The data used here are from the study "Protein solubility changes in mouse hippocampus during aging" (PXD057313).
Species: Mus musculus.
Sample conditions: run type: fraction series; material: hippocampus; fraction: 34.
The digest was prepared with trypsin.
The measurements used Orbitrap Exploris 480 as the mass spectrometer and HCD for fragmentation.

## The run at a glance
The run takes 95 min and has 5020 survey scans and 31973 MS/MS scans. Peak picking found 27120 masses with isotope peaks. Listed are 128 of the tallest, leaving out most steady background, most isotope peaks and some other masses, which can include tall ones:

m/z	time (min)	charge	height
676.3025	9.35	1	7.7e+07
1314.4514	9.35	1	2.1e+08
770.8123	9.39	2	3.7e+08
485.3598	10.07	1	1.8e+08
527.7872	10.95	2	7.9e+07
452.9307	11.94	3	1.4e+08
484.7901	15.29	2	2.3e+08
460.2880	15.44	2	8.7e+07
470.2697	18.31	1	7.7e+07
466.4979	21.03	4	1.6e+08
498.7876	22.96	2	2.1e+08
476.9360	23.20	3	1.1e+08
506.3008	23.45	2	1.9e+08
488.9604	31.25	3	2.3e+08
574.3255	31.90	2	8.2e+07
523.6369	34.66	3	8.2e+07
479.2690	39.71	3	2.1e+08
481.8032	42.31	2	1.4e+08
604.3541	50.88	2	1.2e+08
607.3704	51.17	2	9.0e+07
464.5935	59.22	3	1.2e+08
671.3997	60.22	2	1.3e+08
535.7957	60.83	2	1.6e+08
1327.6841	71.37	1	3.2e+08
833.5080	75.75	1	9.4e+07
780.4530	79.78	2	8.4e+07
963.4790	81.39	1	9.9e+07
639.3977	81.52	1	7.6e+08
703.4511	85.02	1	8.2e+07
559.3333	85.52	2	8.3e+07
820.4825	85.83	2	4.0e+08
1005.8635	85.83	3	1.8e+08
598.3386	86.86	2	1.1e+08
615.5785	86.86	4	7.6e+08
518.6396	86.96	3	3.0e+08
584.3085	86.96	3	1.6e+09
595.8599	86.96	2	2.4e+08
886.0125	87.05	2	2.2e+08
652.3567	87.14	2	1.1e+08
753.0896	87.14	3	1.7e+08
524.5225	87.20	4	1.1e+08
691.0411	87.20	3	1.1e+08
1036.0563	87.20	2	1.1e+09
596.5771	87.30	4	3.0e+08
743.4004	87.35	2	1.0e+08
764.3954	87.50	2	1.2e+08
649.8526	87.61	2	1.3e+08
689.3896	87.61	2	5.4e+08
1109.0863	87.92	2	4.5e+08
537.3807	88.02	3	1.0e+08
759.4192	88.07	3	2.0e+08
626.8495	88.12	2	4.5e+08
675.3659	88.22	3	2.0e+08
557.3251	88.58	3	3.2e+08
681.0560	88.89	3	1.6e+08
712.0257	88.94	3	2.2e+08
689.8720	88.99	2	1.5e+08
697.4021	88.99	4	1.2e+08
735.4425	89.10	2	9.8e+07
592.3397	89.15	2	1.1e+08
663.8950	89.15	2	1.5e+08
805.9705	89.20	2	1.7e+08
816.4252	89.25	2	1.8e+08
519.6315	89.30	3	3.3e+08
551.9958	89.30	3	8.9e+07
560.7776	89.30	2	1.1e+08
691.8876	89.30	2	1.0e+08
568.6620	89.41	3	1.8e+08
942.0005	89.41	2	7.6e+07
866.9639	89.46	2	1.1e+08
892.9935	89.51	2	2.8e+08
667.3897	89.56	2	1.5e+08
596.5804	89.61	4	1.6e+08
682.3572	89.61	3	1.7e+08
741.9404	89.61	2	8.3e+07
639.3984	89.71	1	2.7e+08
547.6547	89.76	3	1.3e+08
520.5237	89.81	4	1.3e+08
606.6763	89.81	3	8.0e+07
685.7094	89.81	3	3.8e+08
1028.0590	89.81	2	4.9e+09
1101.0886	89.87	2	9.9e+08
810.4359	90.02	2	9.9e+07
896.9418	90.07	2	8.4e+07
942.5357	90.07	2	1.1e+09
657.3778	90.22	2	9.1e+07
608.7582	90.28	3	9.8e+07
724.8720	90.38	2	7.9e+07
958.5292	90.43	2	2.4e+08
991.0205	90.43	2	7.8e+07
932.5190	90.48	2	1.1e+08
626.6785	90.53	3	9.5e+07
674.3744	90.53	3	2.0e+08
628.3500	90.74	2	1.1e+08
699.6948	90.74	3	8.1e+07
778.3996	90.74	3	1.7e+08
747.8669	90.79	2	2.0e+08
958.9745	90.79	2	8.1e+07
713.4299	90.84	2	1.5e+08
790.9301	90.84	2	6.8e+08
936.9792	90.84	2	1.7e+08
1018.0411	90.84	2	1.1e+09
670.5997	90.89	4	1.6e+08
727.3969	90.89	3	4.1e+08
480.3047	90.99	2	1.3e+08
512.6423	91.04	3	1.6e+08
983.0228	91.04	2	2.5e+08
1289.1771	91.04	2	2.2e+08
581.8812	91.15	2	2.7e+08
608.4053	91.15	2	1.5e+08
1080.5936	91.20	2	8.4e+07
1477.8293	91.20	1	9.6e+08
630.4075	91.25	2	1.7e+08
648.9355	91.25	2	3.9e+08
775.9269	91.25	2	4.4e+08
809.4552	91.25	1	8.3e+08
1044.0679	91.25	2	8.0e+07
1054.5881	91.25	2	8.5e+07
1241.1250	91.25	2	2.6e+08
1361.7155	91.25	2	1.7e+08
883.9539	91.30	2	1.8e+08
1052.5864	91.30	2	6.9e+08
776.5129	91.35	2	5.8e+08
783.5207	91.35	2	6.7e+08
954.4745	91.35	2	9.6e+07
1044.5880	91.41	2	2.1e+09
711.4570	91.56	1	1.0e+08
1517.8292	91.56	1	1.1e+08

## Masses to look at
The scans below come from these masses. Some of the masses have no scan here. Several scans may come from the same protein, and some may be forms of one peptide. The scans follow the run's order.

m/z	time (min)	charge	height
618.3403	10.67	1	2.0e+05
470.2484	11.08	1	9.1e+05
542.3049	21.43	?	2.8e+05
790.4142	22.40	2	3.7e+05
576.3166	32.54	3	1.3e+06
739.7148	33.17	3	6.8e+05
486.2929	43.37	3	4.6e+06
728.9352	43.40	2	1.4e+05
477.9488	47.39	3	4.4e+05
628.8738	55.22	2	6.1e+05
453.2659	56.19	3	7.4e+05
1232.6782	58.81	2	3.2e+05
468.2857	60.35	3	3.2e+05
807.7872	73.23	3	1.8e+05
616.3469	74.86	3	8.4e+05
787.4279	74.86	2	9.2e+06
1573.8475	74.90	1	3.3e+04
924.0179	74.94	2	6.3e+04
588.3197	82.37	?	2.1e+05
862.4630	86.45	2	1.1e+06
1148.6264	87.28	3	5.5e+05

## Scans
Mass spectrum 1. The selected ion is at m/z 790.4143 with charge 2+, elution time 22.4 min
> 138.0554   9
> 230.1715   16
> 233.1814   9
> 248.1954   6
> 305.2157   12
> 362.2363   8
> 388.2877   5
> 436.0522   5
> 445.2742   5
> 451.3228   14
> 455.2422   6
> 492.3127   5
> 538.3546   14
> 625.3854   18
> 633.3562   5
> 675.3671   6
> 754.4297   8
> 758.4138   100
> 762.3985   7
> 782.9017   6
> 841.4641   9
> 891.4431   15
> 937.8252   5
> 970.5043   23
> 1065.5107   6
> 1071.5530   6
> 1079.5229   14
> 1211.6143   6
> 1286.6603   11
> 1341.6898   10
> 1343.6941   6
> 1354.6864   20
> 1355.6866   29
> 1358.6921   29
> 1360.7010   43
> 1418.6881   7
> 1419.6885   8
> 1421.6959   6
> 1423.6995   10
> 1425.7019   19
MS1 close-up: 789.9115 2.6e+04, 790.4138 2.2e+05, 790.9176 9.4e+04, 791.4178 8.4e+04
Suggested sequence: [TMTpro]-GM[Oxidation]TESESSK[TMTpro]
Probability correct: 99%
Interpreted peaks:
> 138.0554   9 "none"
> 230.1715   16 "none"
> 233.1814   9 "none"
> 248.1954   6 "none"
> 305.2157   12 "intact tag"
> 362.2363   8 "b_1"
> 388.2877   5 "none"
> 436.0522   5 "none"
> 445.2742   5 "b_2-CH4SO"
> 451.3228   14 "y_1"
> 455.2422   6 "none"
> 492.3127   5 "none"
> 538.3546   14 "y_2"
> 625.3854   18 "y_3"
> 633.3562   5 "none"
> 675.3671   6 "b_4-CH4SO"
> 754.4297   8 "y_4"
> 758.4138   100 "precursor-CH4SO(2+)"
> 762.3985   7 "b_5-CH4SO"
> 782.9017   6 "none"
> 841.4641   9 "y_5"
> 891.4431   15 "b_6-CH4SO"
> 937.8252   5 "none"
> 970.5043   23 "y_6"
> 1065.5107   6 "b_8-CH4SO"
> 1071.5530   6 "y_7"
> 1079.5229   14 "none"
> 1211.6143   6 "none"
> 1286.6603   11 "none"
> 1341.6898   10 "none"
> 1343.6941   6 "none"
> 1354.6864   20 "none"
> 1355.6866   29 "none"
> 1358.6921   29 "none"
> 1360.7010   43 "none"
> 1418.6881   7 "none"
> 1419.6885   8 "none"
> 1421.6959   6 "none"
> 1423.6995   10 "none"
> 1425.7019   19 "none"

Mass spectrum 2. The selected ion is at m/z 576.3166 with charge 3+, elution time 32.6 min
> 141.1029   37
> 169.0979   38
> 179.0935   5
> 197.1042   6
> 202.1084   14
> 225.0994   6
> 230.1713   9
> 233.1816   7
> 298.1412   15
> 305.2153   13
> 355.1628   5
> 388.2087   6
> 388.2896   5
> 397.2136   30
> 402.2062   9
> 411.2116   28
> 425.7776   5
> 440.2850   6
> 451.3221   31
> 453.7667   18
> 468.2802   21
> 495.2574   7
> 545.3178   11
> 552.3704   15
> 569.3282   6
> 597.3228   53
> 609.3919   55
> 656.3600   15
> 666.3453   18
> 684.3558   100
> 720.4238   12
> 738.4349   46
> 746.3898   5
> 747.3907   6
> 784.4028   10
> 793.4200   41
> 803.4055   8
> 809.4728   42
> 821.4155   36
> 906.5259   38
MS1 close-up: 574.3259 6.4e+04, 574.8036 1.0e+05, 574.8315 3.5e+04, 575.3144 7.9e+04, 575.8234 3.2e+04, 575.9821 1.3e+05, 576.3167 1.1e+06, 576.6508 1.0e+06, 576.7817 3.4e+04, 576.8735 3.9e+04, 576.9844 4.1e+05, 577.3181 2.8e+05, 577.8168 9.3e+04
Suggested sequence: [TMTpro]-YESHPAEGTK[TMTpro]
Probability correct: 99%
Interpreted peaks:
> 141.1029   37 "int PA-CO"
> 169.0979   38 "int PA"
> 179.0935   5 "none"
> 197.1042   6 "int SH-CO"
> 202.1084   14 "none"
> 225.0994   6 "int SH"
> 230.1713   9 "none"
> 233.1816   7 "none"
> 298.1412   15 "int PAE"
> 305.2153   13 "intact tag"
> 355.1628   5 "int PAEG"
> 388.2087   6 "none"
> 388.2896   5 "none"
> 397.2136   30 "none"
> 402.2062   9 "b_4-H2O(2+)"
> 411.2116   28 "b_4(2+)"
> 425.7776   5 "none"
> 440.2850   6 "a_1"
> 451.3221   31 "y_1"
> 453.7667   18 "y_6(2+)"
> 468.2802   21 "b_1"
> 495.2574   7 "b_6(2+)"
> 545.3178   11 "none"
> 552.3704   15 "y_2"
> 569.3282   6 "a_2"
> 597.3228   53 "b_2"
> 609.3919   55 "y_3"
> 656.3600   15 "a_3"
> 666.3453   18 "b_3-H2O"
> 684.3558   100 "b_3"
> 720.4238   12 "y_4-H2O"
> 738.4349   46 "y_4"
> 746.3898   5 "none"
> 747.3907   6 "none"
> 784.4028   10 "none"
> 793.4200   41 "a_4"
> 803.4055   8 "b_4-H2O"
> 809.4728   42 "y_5"
> 821.4155   36 "b_4"
> 906.5259   38 "y_6"

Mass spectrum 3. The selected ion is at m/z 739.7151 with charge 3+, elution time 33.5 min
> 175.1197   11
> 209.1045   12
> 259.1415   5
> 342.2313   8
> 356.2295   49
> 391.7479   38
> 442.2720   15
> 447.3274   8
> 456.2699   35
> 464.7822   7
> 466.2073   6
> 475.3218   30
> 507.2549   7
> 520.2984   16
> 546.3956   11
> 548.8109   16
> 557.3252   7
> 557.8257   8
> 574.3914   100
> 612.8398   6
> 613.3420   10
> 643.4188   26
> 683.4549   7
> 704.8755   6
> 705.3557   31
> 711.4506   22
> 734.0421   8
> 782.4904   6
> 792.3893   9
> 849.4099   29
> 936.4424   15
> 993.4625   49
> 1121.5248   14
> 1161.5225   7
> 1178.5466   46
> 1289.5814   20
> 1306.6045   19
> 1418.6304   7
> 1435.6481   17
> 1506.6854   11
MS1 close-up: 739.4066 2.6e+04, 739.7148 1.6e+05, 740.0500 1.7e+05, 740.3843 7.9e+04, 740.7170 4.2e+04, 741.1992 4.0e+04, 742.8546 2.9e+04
Suggested sequence: [TMTpro]-GLVHAEQGQGSGSPTGSSTR
Probability correct: 99%
Interpreted peaks:
> 175.1197   11 "y_1"
> 209.1045   12 "int HA"
> 259.1415   5 "y_2-NH3"
> 342.2313   8 "none"
> 356.2295   49 "b_4(2+)"
> 391.7479   38 "b_5(2+)"
> 442.2720   15 "none"
> 447.3274   8 "a_2"
> 456.2699   35 "b_6(2+)"
> 464.7822   7 "none"
> 466.2073   6 "int HAEQ"
> 475.3218   30 "b_2"
> 507.2549   7 "y_5"
> 520.2984   16 "b_7(2+)"
> 546.3956   11 "a_3"
> 548.8109   16 "b_8(2+)"
> 557.3252   7 "none"
> 557.8257   8 "none"
> 574.3914   100 "b_3"
> 612.8398   6 "b_9(2+)"
> 613.3420   10 "none"
> 643.4188   26 "none"
> 683.4549   7 "a_4"
> 704.8755   6 "none"
> 705.3557   31 "y_7"
> 711.4506   22 "b_4"
> 734.0421   8 "precursor-NH3(3+)"
> 782.4904   6 "b_5"
> 792.3893   9 "y_8"
> 849.4099   29 "y_9"
> 936.4424   15 "y_10"
> 993.4625   49 "y_11"
> 1121.5248   14 "y_12"
> 1161.5225   7 "y_13-NH3"
> 1178.5466   46 "y_13"
> 1289.5814   20 "y_14-NH3"
> 1306.6045   19 "y_14"
> 1418.6304   7 "y_15-NH3"
> 1435.6481   17 "y_15"
> 1506.6854   11 "y_16"

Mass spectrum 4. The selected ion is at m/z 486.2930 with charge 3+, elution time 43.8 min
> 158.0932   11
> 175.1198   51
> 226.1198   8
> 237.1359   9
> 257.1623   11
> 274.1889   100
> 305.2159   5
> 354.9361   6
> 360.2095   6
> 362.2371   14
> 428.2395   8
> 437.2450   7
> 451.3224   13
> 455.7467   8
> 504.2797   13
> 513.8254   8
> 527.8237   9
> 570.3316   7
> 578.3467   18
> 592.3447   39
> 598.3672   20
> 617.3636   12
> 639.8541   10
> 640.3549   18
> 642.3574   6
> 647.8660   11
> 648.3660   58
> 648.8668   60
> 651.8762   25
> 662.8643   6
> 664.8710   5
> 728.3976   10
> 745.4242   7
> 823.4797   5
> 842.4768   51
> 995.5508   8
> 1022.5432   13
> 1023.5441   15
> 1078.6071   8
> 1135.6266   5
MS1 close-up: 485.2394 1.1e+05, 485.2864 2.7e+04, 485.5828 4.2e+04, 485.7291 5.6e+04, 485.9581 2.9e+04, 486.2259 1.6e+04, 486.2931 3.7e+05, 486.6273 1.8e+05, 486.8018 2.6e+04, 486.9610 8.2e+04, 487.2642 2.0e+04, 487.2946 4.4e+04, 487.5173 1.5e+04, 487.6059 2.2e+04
Suggested sequence: [TMTpro]-GPRPQLTEVR
Probability correct: 99%
Interpreted peaks:
> 158.0932   11 "y_1-NH3"
> 175.1198   51 "y_1"
> 226.1198   8 "int PQ"
> 237.1359   9 "none"
> 257.1623   11 "y_2-NH3"
> 274.1889   100 "y_2"
> 305.2159   5 "intact tag"
> 354.9361   6 "none"
> 360.2095   6 "none"
> 362.2371   14 "b_1"
> 428.2395   8 "none"
> 437.2450   7 "none"
> 451.3224   13 "none"
> 455.7467   8 "none"
> 504.2797   13 "y_4"
> 513.8254   8 "none"
> 527.8237   9 "b_7(2+)"
> 570.3316   7 "none"
> 578.3467   18 "none"
> 592.3447   39 "b_8(2+)"
> 598.3672   20 "b_3-NH3"
> 617.3636   12 "y_5"
> 639.8541   10 "none"
> 640.3549   18 "none"
> 642.3574   6 "none"
> 647.8660   11 "none"
> 648.3660   58 "none"
> 648.8668   60 "none"
> 651.8762   25 "none"
> 662.8643   6 "none"
> 664.8710   5 "none"
> 728.3976   10 "y_6-NH3"
> 745.4242   7 "y_6"
> 823.4797   5 "b_5-NH3"
> 842.4768   51 "y_7"
> 995.5508   8 "none"
> 1022.5432   13 "none"
> 1023.5441   15 "none"
> 1078.6071   8 "y_9-NH3"
> 1135.6266   5 "none"

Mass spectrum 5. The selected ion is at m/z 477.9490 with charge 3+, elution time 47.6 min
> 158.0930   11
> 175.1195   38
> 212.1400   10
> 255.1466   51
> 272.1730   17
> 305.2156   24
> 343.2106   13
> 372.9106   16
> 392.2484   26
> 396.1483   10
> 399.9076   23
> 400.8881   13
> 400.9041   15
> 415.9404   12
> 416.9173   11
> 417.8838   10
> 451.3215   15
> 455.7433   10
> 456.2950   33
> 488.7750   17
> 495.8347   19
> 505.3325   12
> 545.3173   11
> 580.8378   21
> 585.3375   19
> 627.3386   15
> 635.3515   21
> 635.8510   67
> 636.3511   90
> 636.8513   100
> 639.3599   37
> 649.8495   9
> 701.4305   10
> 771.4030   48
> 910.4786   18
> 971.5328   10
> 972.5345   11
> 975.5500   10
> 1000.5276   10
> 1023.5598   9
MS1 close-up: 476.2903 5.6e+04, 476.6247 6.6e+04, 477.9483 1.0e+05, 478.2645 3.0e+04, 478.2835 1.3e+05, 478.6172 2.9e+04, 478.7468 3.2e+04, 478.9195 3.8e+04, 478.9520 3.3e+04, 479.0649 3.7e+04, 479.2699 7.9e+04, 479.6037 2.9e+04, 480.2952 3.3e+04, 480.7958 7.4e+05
Suggested sequence: [TMTpro]-SLRGEELAPR
Probability correct: 99%
Interpreted peaks:
> 158.0930   11 "y_1-NH3"
> 175.1195   38 "y_1"
> 212.1400   10 "none"
> 255.1466   51 "y_2-NH3"
> 272.1730   17 "y_2"
> 305.2156   24 "intact tag"
> 343.2106   13 "y_3"
> 372.9106   16 "none"
> 392.2484   26 "b_1"
> 396.1483   10 "none"
> 399.9076   23 "none"
> 400.8881   13 "none"
> 400.9041   15 "none"
> 415.9404   12 "none"
> 416.9173   11 "none"
> 417.8838   10 "none"
> 451.3215   15 "none"
> 455.7433   10 "y_8-NH3(2+)"
> 456.2950   33 "y_4"
> 488.7750   17 "b_6(2+)"
> 495.8347   19 "none"
> 505.3325   12 "b_2"
> 545.3173   11 "b_7(2+)"
> 580.8378   21 "b_8(2+)"
> 585.3375   19 "y_5"
> 627.3386   15 "none"
> 635.3515   21 "none"
> 635.8510   67 "none"
> 636.3511   90 "none"
> 636.8513   100 "none"
> 639.3599   37 "none"
> 649.8495   9 "none"
> 701.4305   10 "b_4-NH3"
> 771.4030   48 "y_7"
> 910.4786   18 "y_8-NH3"
> 971.5328   10 "none"
> 972.5345   11 "none"
> 975.5500   10 "none"
> 1000.5276   10 "none"
> 1023.5598   9 "y_9-NH3"

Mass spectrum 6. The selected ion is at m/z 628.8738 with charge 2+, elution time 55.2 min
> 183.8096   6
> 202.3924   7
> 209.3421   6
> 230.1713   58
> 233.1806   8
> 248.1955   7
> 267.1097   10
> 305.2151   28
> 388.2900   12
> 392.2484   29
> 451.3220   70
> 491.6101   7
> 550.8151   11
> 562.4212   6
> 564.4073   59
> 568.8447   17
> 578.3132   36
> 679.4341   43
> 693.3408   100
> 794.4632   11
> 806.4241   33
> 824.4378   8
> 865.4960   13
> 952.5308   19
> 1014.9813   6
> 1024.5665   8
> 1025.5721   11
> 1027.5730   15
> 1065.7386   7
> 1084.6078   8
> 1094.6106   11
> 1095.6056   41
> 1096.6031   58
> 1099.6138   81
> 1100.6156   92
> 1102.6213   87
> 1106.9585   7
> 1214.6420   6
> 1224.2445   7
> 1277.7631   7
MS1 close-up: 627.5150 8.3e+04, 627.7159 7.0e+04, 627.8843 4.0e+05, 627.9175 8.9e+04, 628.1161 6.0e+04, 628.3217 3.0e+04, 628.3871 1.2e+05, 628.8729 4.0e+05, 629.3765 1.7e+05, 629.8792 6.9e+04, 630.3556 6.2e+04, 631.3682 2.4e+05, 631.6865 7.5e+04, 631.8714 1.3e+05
Suggested sequence: [Acetyl]-HVLWDLK[TMTpro]
Probability correct: 98%
Interpreted peaks:
> 183.8096   6 "none"
> 202.3924   7 "none"
> 209.3421   6 "none"
> 230.1713   58 "none"
> 233.1806   8 "none"
> 248.1955   7 "none"
> 267.1097   10 "none"
> 305.2151   28 "intact tag"
> 388.2900   12 "none"
> 392.2484   29 "none"
> 451.3220   70 "y_1"
> 491.6101   7 "none"
> 550.8151   11 "none"
> 562.4212   6 "none"
> 564.4073   59 "y_2"
> 568.8447   17 "none"
> 578.3132   36 "b_4"
> 679.4341   43 "y_3"
> 693.3408   100 "b_5"
> 794.4632   11 "none"
> 806.4241   33 "b_6"
> 824.4378   8 "none"
> 865.4960   13 "none"
> 952.5308   19 "none"
> 1014.9813   6 "none"
> 1024.5665   8 "none"
> 1025.5721   11 "none"
> 1027.5730   15 "none"
> 1065.7386   7 "none"
> 1084.6078   8 "none"
> 1094.6106   11 "none"
> 1095.6056   41 "none"
> 1096.6031   58 "none"
> 1099.6138   81 "none"
> 1100.6156   92 "none"
> 1102.6213   87 "none"
> 1106.9585   7 "none"
> 1214.6420   6 "none"
> 1224.2445   7 "none"
> 1277.7631   7 "none"

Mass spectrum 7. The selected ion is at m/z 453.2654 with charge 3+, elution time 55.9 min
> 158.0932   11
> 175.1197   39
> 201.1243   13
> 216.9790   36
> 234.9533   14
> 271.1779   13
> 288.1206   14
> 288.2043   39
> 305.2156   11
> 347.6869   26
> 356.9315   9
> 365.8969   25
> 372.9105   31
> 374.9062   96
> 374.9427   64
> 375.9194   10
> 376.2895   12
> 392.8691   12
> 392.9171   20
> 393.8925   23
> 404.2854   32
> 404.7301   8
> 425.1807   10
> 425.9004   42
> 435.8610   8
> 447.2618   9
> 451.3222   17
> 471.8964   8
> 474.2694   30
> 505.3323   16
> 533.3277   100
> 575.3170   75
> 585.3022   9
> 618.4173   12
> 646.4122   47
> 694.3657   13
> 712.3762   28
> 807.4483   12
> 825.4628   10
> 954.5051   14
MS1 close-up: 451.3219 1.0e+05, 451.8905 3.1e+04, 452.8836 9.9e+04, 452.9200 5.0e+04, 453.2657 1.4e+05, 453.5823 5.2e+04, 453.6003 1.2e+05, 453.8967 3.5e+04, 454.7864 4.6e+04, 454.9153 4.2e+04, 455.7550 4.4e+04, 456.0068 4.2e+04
Suggested sequence: [TMTpro]-VELHTGEIR
Probability correct: 99%
Interpreted peaks:
> 158.0932   11 "y_1-NH3"
> 175.1197   39 "y_1"
> 201.1243   13 "none"
> 216.9790   36 "none"
> 234.9533   14 "none"
> 271.1779   13 "y_2-NH3"
> 288.1206   14 "int TGE"
> 288.2043   39 "y_2"
> 305.2156   11 "intact tag"
> 347.6869   26 "y_6-H2O(2+)"
> 356.9315   9 "none"
> 365.8969   25 "none"
> 372.9105   31 "none"
> 374.9062   96 "none"
> 374.9427   64 "none"
> 375.9194   10 "none"
> 376.2895   12 "a_1"
> 392.8691   12 "none"
> 392.9171   20 "none"
> 393.8925   23 "none"
> 404.2854   32 "b_1"
> 404.7301   8 "none"
> 425.1807   10 "int HTGE"
> 425.9004   42 "none"
> 435.8610   8 "none"
> 447.2618   9 "precursor-H2O(3+)"
> 451.3222   17 "none"
> 471.8964   8 "none"
> 474.2694   30 "y_4"
> 505.3323   16 "a_2"
> 533.3277   100 "b_2"
> 575.3170   75 "y_5"
> 585.3022   9 "none"
> 618.4173   12 "a_3"
> 646.4122   47 "b_3"
> 694.3657   13 "y_6-H2O"
> 712.3762   28 "y_6"
> 807.4483   12 "y_7-H2O"
> 825.4628   10 "y_7"
> 954.5051   14 "y_8"

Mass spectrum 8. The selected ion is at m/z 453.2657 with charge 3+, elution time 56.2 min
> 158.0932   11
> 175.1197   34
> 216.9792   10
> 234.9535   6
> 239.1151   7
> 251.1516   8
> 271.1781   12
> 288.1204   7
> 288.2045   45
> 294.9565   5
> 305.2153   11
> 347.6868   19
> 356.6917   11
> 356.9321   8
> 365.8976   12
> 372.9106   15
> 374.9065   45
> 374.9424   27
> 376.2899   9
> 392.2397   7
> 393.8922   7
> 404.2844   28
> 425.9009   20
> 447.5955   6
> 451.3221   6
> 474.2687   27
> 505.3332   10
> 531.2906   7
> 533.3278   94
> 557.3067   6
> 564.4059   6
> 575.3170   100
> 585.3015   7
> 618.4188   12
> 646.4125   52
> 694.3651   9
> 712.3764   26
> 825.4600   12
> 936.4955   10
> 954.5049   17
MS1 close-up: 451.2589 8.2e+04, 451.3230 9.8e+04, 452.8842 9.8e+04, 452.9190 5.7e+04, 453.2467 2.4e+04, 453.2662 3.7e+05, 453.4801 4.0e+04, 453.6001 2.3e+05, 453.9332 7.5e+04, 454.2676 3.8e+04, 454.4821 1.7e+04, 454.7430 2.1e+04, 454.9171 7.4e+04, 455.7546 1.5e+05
The same precursor as scan 7 and at about the same time. Shared peaks include scan 7's b_3, y_1, y_2, y_4, y_5, y_6, y_7 and y_8.
Suggested sequence: [TMTpro]-VELHTGEIR
Probability correct: 99%
Interpreted peaks:
> 158.0932   11 "y_1-NH3"
> 175.1197   34 "y_1"
> 216.9792   10 "none"
> 234.9535   6 "none"
> 239.1151   7 "int HT"
> 251.1516   8 "int LH"
> 271.1781   12 "y_2-NH3"
> 288.1204   7 "int TGE"
> 288.2045   45 "y_2"
> 294.9565   5 "none"
> 305.2153   11 "intact tag"
> 347.6868   19 "y_6-H2O(2+)"
> 356.6917   11 "y_6(2+)"
> 356.9321   8 "none"
> 365.8976   12 "none"
> 372.9106   15 "none"
> 374.9065   45 "none"
> 374.9424   27 "none"
> 376.2899   9 "a_1"
> 392.2397   7 "b_4(2+)"
> 393.8922   7 "none"
> 404.2844   28 "b_1"
> 425.9009   20 "none"
> 447.5955   6 "none"
> 451.3221   6 "none"
> 474.2687   27 "y_4"
> 505.3332   10 "a_2"
> 531.2906   7 "none"
> 533.3278   94 "b_2"
> 557.3067   6 "y_5-H2O"
> 564.4059   6 "none"
> 575.3170   100 "y_5"
> 585.3015   7 "none"
> 618.4188   12 "a_3"
> 646.4125   52 "b_3"
> 694.3651   9 "y_6-H2O"
> 712.3764   26 "y_6"
> 825.4600   12 "y_7"
> 936.4955   10 "y_8-H2O"
> 954.5049   17 "y_8"

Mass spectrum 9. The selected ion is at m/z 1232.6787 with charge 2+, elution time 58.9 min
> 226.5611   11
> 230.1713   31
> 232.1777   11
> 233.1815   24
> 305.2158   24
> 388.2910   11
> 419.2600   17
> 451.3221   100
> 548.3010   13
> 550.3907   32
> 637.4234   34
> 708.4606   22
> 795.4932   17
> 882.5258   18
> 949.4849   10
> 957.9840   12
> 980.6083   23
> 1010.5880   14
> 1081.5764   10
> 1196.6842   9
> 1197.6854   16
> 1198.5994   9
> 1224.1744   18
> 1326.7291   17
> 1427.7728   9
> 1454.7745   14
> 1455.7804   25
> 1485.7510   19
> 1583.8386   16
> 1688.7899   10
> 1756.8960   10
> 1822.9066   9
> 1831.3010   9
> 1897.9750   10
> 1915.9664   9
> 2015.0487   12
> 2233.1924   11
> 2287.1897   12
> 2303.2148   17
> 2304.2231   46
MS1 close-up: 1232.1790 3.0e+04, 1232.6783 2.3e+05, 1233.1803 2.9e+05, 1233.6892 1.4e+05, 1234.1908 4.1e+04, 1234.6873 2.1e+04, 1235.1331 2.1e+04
Suggested sequence: [TMTpro]-NEK[TMTpro]SEEEQSSASVK[TMTpro]
Probability correct: 99%
Interpreted peaks:
> 226.5611   11 "none"
> 230.1713   31 "none"
> 232.1777   11 "none"
> 233.1815   24 "none"
> 305.2158   24 "intact tag"
> 388.2910   11 "none"
> 419.2600   17 "b_1"
> 451.3221   100 "y_1"
> 548.3010   13 "b_2"
> 550.3907   32 "y_2"
> 637.4234   34 "y_3"
> 708.4606   22 "y_4"
> 795.4932   17 "y_5"
> 882.5258   18 "y_6"
> 949.4849   10 "none"
> 957.9840   12 "b_12(2+)"
> 980.6083   23 "b_3"
> 1010.5880   14 "y_7"
> 1081.5764   10 "none"
> 1196.6842   9 "b_5"
> 1197.6854   16 "none"
> 1198.5994   9 "none"
> 1224.1744   18 "precursor-NH3(2+)"
> 1326.7291   17 "none"
> 1427.7728   9 "none"
> 1454.7745   14 "b_7"
> 1455.7804   25 "b_7 iso1"
> 1485.7510   19 "none"
> 1583.8386   16 "none"
> 1688.7899   10 "none"
> 1756.8960   10 "b_10"
> 1822.9066   9 "none"
> 1831.3010   9 "none"
> 1897.9750   10 "none"
> 1915.9664   9 "none"
> 2015.0487   12 "none"
> 2233.1924   11 "none"
> 2287.1897   12 "none"
> 2303.2148   17 "none"
> 2304.2231   46 "none"

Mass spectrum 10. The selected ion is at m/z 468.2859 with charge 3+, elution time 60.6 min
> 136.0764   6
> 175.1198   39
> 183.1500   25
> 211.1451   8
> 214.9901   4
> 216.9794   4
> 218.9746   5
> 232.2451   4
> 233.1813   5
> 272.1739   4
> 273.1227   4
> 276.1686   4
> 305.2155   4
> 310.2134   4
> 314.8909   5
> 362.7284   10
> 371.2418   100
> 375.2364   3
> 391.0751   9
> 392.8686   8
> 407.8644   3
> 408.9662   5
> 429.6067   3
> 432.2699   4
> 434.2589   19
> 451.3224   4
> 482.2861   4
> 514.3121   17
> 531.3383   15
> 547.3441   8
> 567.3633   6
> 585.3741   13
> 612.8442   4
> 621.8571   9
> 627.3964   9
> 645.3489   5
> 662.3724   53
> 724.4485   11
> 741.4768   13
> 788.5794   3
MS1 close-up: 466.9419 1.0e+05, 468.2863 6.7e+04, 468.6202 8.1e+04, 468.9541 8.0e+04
Suggested sequence: [TMTpro]-EIDPIVTRR
Probability correct: 99%
Interpreted peaks:
> 136.0764   6 "none"
> 175.1198   39 "y_1"
> 183.1500   25 "int PI-CO"
> 211.1451   8 "int PI"
> 214.9901   4 "none"
> 216.9794   4 "none"
> 218.9746   5 "none"
> 232.2451   4 "none"
> 233.1813   5 "none"
> 272.1739   4 "none"
> 273.1227   4 "none"
> 276.1686   4 "none"
> 305.2155   4 "intact tag"
> 310.2134   4 "int PIV"
> 314.8909   5 "none"
> 362.7284   10 "y_6-NH3(2+)"
> 371.2418   100 "y_6(2+)"
> 375.2364   3 "none"
> 391.0751   9 "none"
> 392.8686   8 "none"
> 407.8644   3 "none"
> 408.9662   5 "none"
> 429.6067   3 "none"
> 432.2699   4 "y_3"
> 434.2589   19 "b_1"
> 451.3224   4 "none"
> 482.2861   4 "none"
> 514.3121   17 "y_4-NH3"
> 531.3383   15 "y_4"
> 547.3441   8 "b_2"
> 567.3633   6 "int PIVTR"
> 585.3741   13 "none"
> 612.8442   4 "none"
> 621.8571   9 "none"
> 627.3964   9 "y_5-NH3"
> 645.3489   5 "none"
> 662.3724   53 "b_3"
> 724.4485   11 "y_6-NH3"
> 741.4768   13 "y_6"
> 788.5794   3 "none"

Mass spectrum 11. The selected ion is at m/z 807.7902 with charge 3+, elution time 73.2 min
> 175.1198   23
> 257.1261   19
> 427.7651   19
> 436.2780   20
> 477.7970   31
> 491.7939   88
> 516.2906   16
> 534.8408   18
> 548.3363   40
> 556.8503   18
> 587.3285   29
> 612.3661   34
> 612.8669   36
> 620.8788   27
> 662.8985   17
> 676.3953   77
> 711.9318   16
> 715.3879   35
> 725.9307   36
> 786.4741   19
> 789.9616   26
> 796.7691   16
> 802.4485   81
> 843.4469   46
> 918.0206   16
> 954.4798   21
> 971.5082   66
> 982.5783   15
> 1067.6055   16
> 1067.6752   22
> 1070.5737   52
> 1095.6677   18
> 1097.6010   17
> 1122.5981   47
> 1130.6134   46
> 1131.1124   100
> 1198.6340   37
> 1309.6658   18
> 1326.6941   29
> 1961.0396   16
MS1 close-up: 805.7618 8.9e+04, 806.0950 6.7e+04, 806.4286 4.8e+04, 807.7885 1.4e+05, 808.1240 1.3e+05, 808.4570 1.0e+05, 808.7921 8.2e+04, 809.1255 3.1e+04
Suggested sequence: [TMTpro]-RPAPQQIQQVQQQAVQNR
Probability correct: 99%
Interpreted peaks:
> 175.1198   23 "y_1"
> 257.1261   19 "int QQ"
> 427.7651   19 "b_5(2+)"
> 436.2780   20 "none"
> 477.7970   31 "none"
> 491.7939   88 "b_6(2+)"
> 516.2906   16 "y_4"
> 534.8408   18 "none"
> 548.3363   40 "b_7(2+)"
> 556.8503   18 "none"
> 587.3285   29 "y_5"
> 612.3661   34 "b_8(2+)"
> 612.8669   36 "b_8(2+) iso1"
> 620.8788   27 "none"
> 662.8985   17 "none"
> 676.3953   77 "b_9(2+)"
> 711.9318   16 "none"
> 715.3879   35 "y_6"
> 725.9307   36 "b_10(2+)"
> 786.4741   19 "none"
> 789.9616   26 "b_11(2+)"
> 796.7691   16 "none"
> 802.4485   81 "none"
> 843.4469   46 "y_7"
> 918.0206   16 "b_13(2+)"
> 954.4798   21 "y_8-NH3"
> 971.5082   66 "y_8"
> 982.5783   15 "b_6"
> 1067.6055   16 "none"
> 1067.6752   22 "a_7"
> 1070.5737   52 "y_9"
> 1095.6677   18 "b_7"
> 1097.6010   17 "none"
> 1122.5981   47 "none"
> 1130.6134   46 "none"
> 1131.1124   100 "none"
> 1198.6340   37 "y_10"
> 1309.6658   18 "y_11-NH3"
> 1326.6941   29 "y_11"
> 1961.0396   16 "y_17"

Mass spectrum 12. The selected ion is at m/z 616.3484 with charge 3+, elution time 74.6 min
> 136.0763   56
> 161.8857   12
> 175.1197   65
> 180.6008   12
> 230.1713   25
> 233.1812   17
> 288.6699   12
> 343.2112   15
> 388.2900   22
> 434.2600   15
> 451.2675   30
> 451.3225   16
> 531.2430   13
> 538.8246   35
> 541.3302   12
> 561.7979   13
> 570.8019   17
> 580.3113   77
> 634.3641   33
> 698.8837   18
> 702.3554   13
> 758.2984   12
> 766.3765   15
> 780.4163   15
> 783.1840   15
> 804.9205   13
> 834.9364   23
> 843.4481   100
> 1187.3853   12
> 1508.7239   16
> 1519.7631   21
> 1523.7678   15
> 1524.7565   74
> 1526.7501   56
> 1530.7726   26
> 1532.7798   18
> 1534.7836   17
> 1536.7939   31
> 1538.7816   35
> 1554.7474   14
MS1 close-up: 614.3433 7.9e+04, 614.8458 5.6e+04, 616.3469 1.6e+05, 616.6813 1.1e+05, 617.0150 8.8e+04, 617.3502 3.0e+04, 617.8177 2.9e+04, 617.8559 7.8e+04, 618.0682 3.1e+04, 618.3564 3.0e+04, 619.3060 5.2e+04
Suggested sequence: [TMTpro]-ESQK[TMTpro]ADEYLR
Probability correct: 98%
Interpreted peaks:
> 136.0763   56 "Y immonium"
> 161.8857   12 "none"
> 175.1197   65 "y_1"
> 180.6008   12 "none"
> 230.1713   25 "none"
> 233.1812   17 "none"
> 288.6699   12 "none"
> 343.2112   15 "none"
> 388.2900   22 "none"
> 434.2600   15 "b_1"
> 451.2675   30 "y_3"
> 451.3225   16 "none"
> 531.2430   13 "none"
> 538.8246   35 "none"
> 541.3302   12 "b_4(2+)"
> 561.7979   13 "none"
> 570.8019   17 "none"
> 580.3113   77 "y_4"
> 634.3641   33 "b_6(2+)"
> 698.8837   18 "b_7(2+)"
> 702.3554   13 "none"
> 758.2984   12 "none"
> 766.3765   15 "y_6"
> 780.4163   15 "b_8(2+)"
> 783.1840   15 "none"
> 804.9205   13 "none"
> 834.9364   23 "none"
> 843.4481   100 "none"
> 1187.3853   12 "none"
> 1508.7239   16 "none"
> 1519.7631   21 "none"
> 1523.7678   15 "none"
> 1524.7565   74 "none"
> 1526.7501   56 "none"
> 1530.7726   26 "none"
> 1532.7798   18 "none"
> 1534.7836   17 "none"
> 1536.7939   31 "none"
> 1538.7816   35 "none"
> 1554.7474   14 "none"

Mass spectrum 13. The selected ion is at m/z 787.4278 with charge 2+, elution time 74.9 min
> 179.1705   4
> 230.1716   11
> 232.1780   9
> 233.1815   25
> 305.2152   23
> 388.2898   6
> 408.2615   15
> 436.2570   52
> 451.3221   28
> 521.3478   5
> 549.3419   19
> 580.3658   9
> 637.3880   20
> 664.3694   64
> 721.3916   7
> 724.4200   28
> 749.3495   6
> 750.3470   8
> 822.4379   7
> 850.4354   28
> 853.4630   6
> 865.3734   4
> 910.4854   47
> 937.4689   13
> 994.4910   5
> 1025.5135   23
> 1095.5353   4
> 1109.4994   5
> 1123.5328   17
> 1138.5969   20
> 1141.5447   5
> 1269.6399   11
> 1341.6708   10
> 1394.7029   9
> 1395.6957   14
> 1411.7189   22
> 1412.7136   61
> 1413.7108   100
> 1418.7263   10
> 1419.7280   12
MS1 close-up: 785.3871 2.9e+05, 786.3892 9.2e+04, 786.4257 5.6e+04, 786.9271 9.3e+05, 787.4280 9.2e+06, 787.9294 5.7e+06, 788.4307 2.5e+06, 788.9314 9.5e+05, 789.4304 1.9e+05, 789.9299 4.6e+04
Suggested sequence: [TMTpro]-MIDGESGEK[TMTpro]
Probability correct: 99%
Interpreted peaks:
> 179.1705   4 "none"
> 230.1716   11 "none"
> 232.1780   9 "none"
> 233.1815   25 "none"
> 305.2152   23 "intact tag"
> 388.2898   6 "none"
> 408.2615   15 "a_1"
> 436.2570   52 "b_1"
> 451.3221   28 "y_1"
> 521.3478   5 "a_2"
> 549.3419   19 "b_2"
> 580.3658   9 "y_2"
> 637.3880   20 "y_3"
> 664.3694   64 "b_3"
> 721.3916   7 "b_4"
> 724.4200   28 "y_4"
> 749.3495   6 "none"
> 750.3470   8 "none"
> 822.4379   7 "a_5"
> 850.4354   28 "b_5"
> 853.4630   6 "y_5"
> 865.3734   4 "none"
> 910.4854   47 "y_6"
> 937.4689   13 "b_6"
> 994.4910   5 "b_7"
> 1025.5135   23 "y_7"
> 1095.5353   4 "a_8"
> 1109.4994   5 "none"
> 1123.5328   17 "b_8"
> 1138.5969   20 "y_8"
> 1141.5447   5 "none"
> 1269.6399   11 "none"
> 1341.6708   10 "none"
> 1394.7029   9 "none"
> 1395.6957   14 "none"
> 1411.7189   22 "none"
> 1412.7136   61 "none"
> 1413.7108   100 "none"
> 1418.7263   10 "none"
> 1419.7280   12 "none"

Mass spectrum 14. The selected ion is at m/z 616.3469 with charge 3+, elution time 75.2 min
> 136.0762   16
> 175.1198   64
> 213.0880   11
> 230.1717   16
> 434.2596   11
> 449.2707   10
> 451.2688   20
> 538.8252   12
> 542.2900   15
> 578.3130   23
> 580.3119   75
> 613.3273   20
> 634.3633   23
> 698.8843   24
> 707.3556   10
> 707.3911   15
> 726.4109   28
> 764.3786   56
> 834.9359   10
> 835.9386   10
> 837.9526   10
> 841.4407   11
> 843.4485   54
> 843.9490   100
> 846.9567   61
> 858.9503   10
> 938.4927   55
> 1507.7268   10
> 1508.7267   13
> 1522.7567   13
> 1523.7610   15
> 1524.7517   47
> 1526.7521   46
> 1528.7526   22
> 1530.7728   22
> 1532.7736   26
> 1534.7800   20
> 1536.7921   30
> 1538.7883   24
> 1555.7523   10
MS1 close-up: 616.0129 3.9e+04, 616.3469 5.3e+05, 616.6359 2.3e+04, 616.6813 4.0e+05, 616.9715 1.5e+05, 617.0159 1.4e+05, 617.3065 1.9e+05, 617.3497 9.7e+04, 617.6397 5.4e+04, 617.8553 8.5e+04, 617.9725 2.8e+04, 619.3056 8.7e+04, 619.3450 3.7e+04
The same precursor as scan 12. Recurring here: that scan's b_1, b_6(2+), b_7(2+), y_1, y_3 and y_4.
Suggested sequence: [TMTpro]-ESQK[TMTpro]ADEYLR
Probability correct: 90%
Interpreted peaks:
> 136.0762   16 "Y immonium"
> 175.1198   64 "y_1"
> 213.0880   11 "none"
> 230.1717   16 "none"
> 434.2596   11 "b_1"
> 449.2707   10 "none"
> 451.2688   20 "y_3"
> 538.8252   12 "none"
> 542.2900   15 "none"
> 578.3130   23 "none"
> 580.3119   75 "y_4"
> 613.3273   20 "none"
> 634.3633   23 "b_6(2+)"
> 698.8843   24 "b_7(2+)"
> 707.3556   10 "none"
> 707.3911   15 "y_9(2+)"
> 726.4109   28 "none"
> 764.3786   56 "none"
> 834.9359   10 "none"
> 835.9386   10 "none"
> 837.9526   10 "none"
> 841.4407   11 "none"
> 843.4485   54 "none"
> 843.9490   100 "none"
> 846.9567   61 "none"
> 858.9503   10 "none"
> 938.4927   55 "none"
> 1507.7268   10 "none"
> 1508.7267   13 "none"
> 1522.7567   13 "none"
> 1523.7610   15 "none"
> 1524.7517   47 "none"
> 1526.7521   46 "none"
> 1528.7526   22 "none"
> 1530.7728   22 "none"
> 1532.7736   26 "none"
> 1534.7800   20 "none"
> 1536.7921   30 "none"
> 1538.7883   24 "none"
> 1555.7523   10 "none"

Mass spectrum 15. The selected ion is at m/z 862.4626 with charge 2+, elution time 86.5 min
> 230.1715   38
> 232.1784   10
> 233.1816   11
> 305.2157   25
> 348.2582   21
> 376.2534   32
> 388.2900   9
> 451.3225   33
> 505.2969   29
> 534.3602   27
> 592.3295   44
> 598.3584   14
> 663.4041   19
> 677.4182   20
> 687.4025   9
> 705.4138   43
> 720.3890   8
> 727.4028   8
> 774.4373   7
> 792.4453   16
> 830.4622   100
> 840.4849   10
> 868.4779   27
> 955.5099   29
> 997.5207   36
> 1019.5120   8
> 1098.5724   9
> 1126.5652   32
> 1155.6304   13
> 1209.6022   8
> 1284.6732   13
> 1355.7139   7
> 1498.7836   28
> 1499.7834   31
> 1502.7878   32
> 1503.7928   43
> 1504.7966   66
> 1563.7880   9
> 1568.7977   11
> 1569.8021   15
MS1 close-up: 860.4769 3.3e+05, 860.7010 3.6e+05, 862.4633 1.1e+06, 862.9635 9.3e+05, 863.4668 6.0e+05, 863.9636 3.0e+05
Suggested sequence: [TMTpro]-AESIYEEM[Oxidation]K[TMTpro]
Probability correct: 99%
Interpreted peaks:
> 230.1715   38 "none"
> 232.1784   10 "none"
> 233.1816   11 "none"
> 305.2157   25 "intact tag"
> 348.2582   21 "a_1"
> 376.2534   32 "b_1"
> 388.2900   9 "none"
> 451.3225   33 "y_1"
> 505.2969   29 "b_2"
> 534.3602   27 "y_2-CH4SO"
> 592.3295   44 "b_3"
> 598.3584   14 "y_2"
> 663.4041   19 "y_3-CH4SO"
> 677.4182   20 "a_4"
> 687.4025   9 "b_4-H2O"
> 705.4138   43 "b_4"
> 720.3890   8 "none"
> 727.4028   8 "y_3"
> 774.4373   7 "none"
> 792.4453   16 "y_4-CH4SO"
> 830.4622   100 "precursor-CH4SO(2+)"
> 840.4849   10 "a_5"
> 868.4779   27 "b_5"
> 955.5099   29 "y_5-CH4SO"
> 997.5207   36 "b_6"
> 1019.5120   8 "y_5"
> 1098.5724   9 "a_7"
> 1126.5652   32 "b_7"
> 1155.6304   13 "y_7-CH4SO"
> 1209.6022   8 "b_8-CH4SO"
> 1284.6732   13 "y_8-CH4SO"
> 1355.7139   7 "none"
> 1498.7836   28 "none"
> 1499.7834   31 "none"
> 1502.7878   32 "none"
> 1503.7928   43 "none"
> 1504.7966   66 "none"
> 1563.7880   9 "none"
> 1568.7977   11 "none"
> 1569.8021   15 "none"

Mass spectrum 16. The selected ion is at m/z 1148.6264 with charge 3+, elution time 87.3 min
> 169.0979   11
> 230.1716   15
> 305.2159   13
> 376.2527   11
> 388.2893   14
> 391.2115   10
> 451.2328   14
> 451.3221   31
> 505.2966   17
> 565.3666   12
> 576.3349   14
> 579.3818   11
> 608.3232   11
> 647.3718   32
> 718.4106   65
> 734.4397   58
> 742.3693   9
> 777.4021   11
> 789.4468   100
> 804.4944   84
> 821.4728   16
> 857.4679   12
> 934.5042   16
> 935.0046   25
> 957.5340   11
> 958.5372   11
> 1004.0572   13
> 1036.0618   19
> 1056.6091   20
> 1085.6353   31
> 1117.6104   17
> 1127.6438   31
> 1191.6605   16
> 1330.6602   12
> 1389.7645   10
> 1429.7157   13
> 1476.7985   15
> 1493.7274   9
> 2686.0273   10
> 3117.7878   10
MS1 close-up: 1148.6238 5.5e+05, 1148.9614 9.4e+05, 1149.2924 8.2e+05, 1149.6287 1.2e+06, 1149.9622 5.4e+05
Suggested sequence: [TMTpro]-AEAAAAPAVAPGPAQPGHVSPTPATTSPGEK[TMTpro]
Probability correct: 99%
Interpreted peaks:
> 169.0979   11 "int AP"
> 230.1716   15 "none"
> 305.2159   13 "intact tag"
> 376.2527   11 "b_1"
> 388.2893   14 "none"
> 391.2115   10 "int PGHV"
> 451.2328   14 "int PGPAQ"
> 451.3221   31 "y_1"
> 505.2966   17 "b_2"
> 565.3666   12 "none"
> 576.3349   14 "b_3"
> 579.3818   11 "none"
> 608.3232   11 "none"
> 647.3718   32 "b_4"
> 718.4106   65 "b_5"
> 734.4397   58 "y_4"
> 742.3693   9 "none"
> 777.4021   11 "none"
> 789.4468   100 "b_6"
> 804.4944   84 "none"
> 821.4728   16 "y_5"
> 857.4679   12 "none"
> 934.5042   16 "none"
> 935.0046   25 "b_18(2+)"
> 957.5340   11 "b_8"
> 958.5372   11 "b_8 iso1"
> 1004.0572   13 "none"
> 1036.0618   19 "none"
> 1056.6091   20 "b_9"
> 1085.6353   31 "none"
> 1117.6104   17 "none"
> 1127.6438   31 "b_10"
> 1191.6605   16 "y_9"
> 1330.6602   12 "none"
> 1389.7645   10 "y_11"
> 1429.7157   13 "none"
> 1476.7985   15 "y_12"
> 1493.7274   9 "none"
> 2686.0273   10 "none"
> 3117.7878   10 "none"

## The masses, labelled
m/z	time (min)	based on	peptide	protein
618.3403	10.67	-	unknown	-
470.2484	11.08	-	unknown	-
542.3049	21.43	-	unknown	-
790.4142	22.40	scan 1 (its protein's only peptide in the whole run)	[TMTpro]-GM[Oxidation]TESESSK[TMTpro]	Slc39a10 (rests on one peptide)
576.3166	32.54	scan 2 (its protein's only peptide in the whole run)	[TMTpro]-YESHPAEGTK[TMTpro]	Ylpm1 (rests on one peptide)
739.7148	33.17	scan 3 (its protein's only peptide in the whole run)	[TMTpro]-GLVHAEQGQGSGSPTGSSTR	Ccdc51 (rests on one peptide)
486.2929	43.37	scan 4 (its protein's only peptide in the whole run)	[TMTpro]-GPRPQLTEVR	Ttc7b (rests on one peptide)
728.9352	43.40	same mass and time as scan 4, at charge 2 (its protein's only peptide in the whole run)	[TMTpro]-GPRPQLTEVR	Ttc7b (rests on one peptide)
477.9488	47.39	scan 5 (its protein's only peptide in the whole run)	[TMTpro]-SLRGEELAPR	Lurap1l (rests on one peptide)
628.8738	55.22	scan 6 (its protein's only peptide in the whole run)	[Acetyl]-HVLWDLK[TMTpro]	Samd9l (rests on one peptide)
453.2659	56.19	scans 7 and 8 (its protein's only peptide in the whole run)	[TMTpro]-VELHTGEIR	Pcdhac2 (rests on one peptide)
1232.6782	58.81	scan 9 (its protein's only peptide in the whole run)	[TMTpro]-NEK[TMTpro]SEEEQSSASVK[TMTpro]	Hnrnpc (rests on one peptide)
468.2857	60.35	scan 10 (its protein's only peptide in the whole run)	[TMTpro]-EIDPIVTRR	Lama2 (rests on one peptide)
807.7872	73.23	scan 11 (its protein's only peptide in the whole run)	[TMTpro]-RPAPQQIQQVQQQAVQNR	Smarcd1 (rests on one peptide)
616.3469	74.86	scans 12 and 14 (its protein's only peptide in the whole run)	[TMTpro]-ESQK[TMTpro]ADEYLR	Vps16 (rests on one peptide)
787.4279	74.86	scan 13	[TMTpro]-MIDGESGEK[TMTpro]	Cacna2d1
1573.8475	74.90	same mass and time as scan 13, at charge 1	[TMTpro]-MIDGESGEK[TMTpro]	Cacna2d1
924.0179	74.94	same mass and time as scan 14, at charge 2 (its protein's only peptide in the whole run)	[TMTpro]-ESQK[TMTpro]ADEYLR	Vps16 (rests on one peptide)
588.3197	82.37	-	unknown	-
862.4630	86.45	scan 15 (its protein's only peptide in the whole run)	[TMTpro]-AESIYEEM[Oxidation]K[TMTpro]	Trappc8 (rests on one peptide)
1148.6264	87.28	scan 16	[TMTpro]-AEAAAAPAVAPGPAQPGHVSPTPATTSPGEK[TMTpro]	Numbl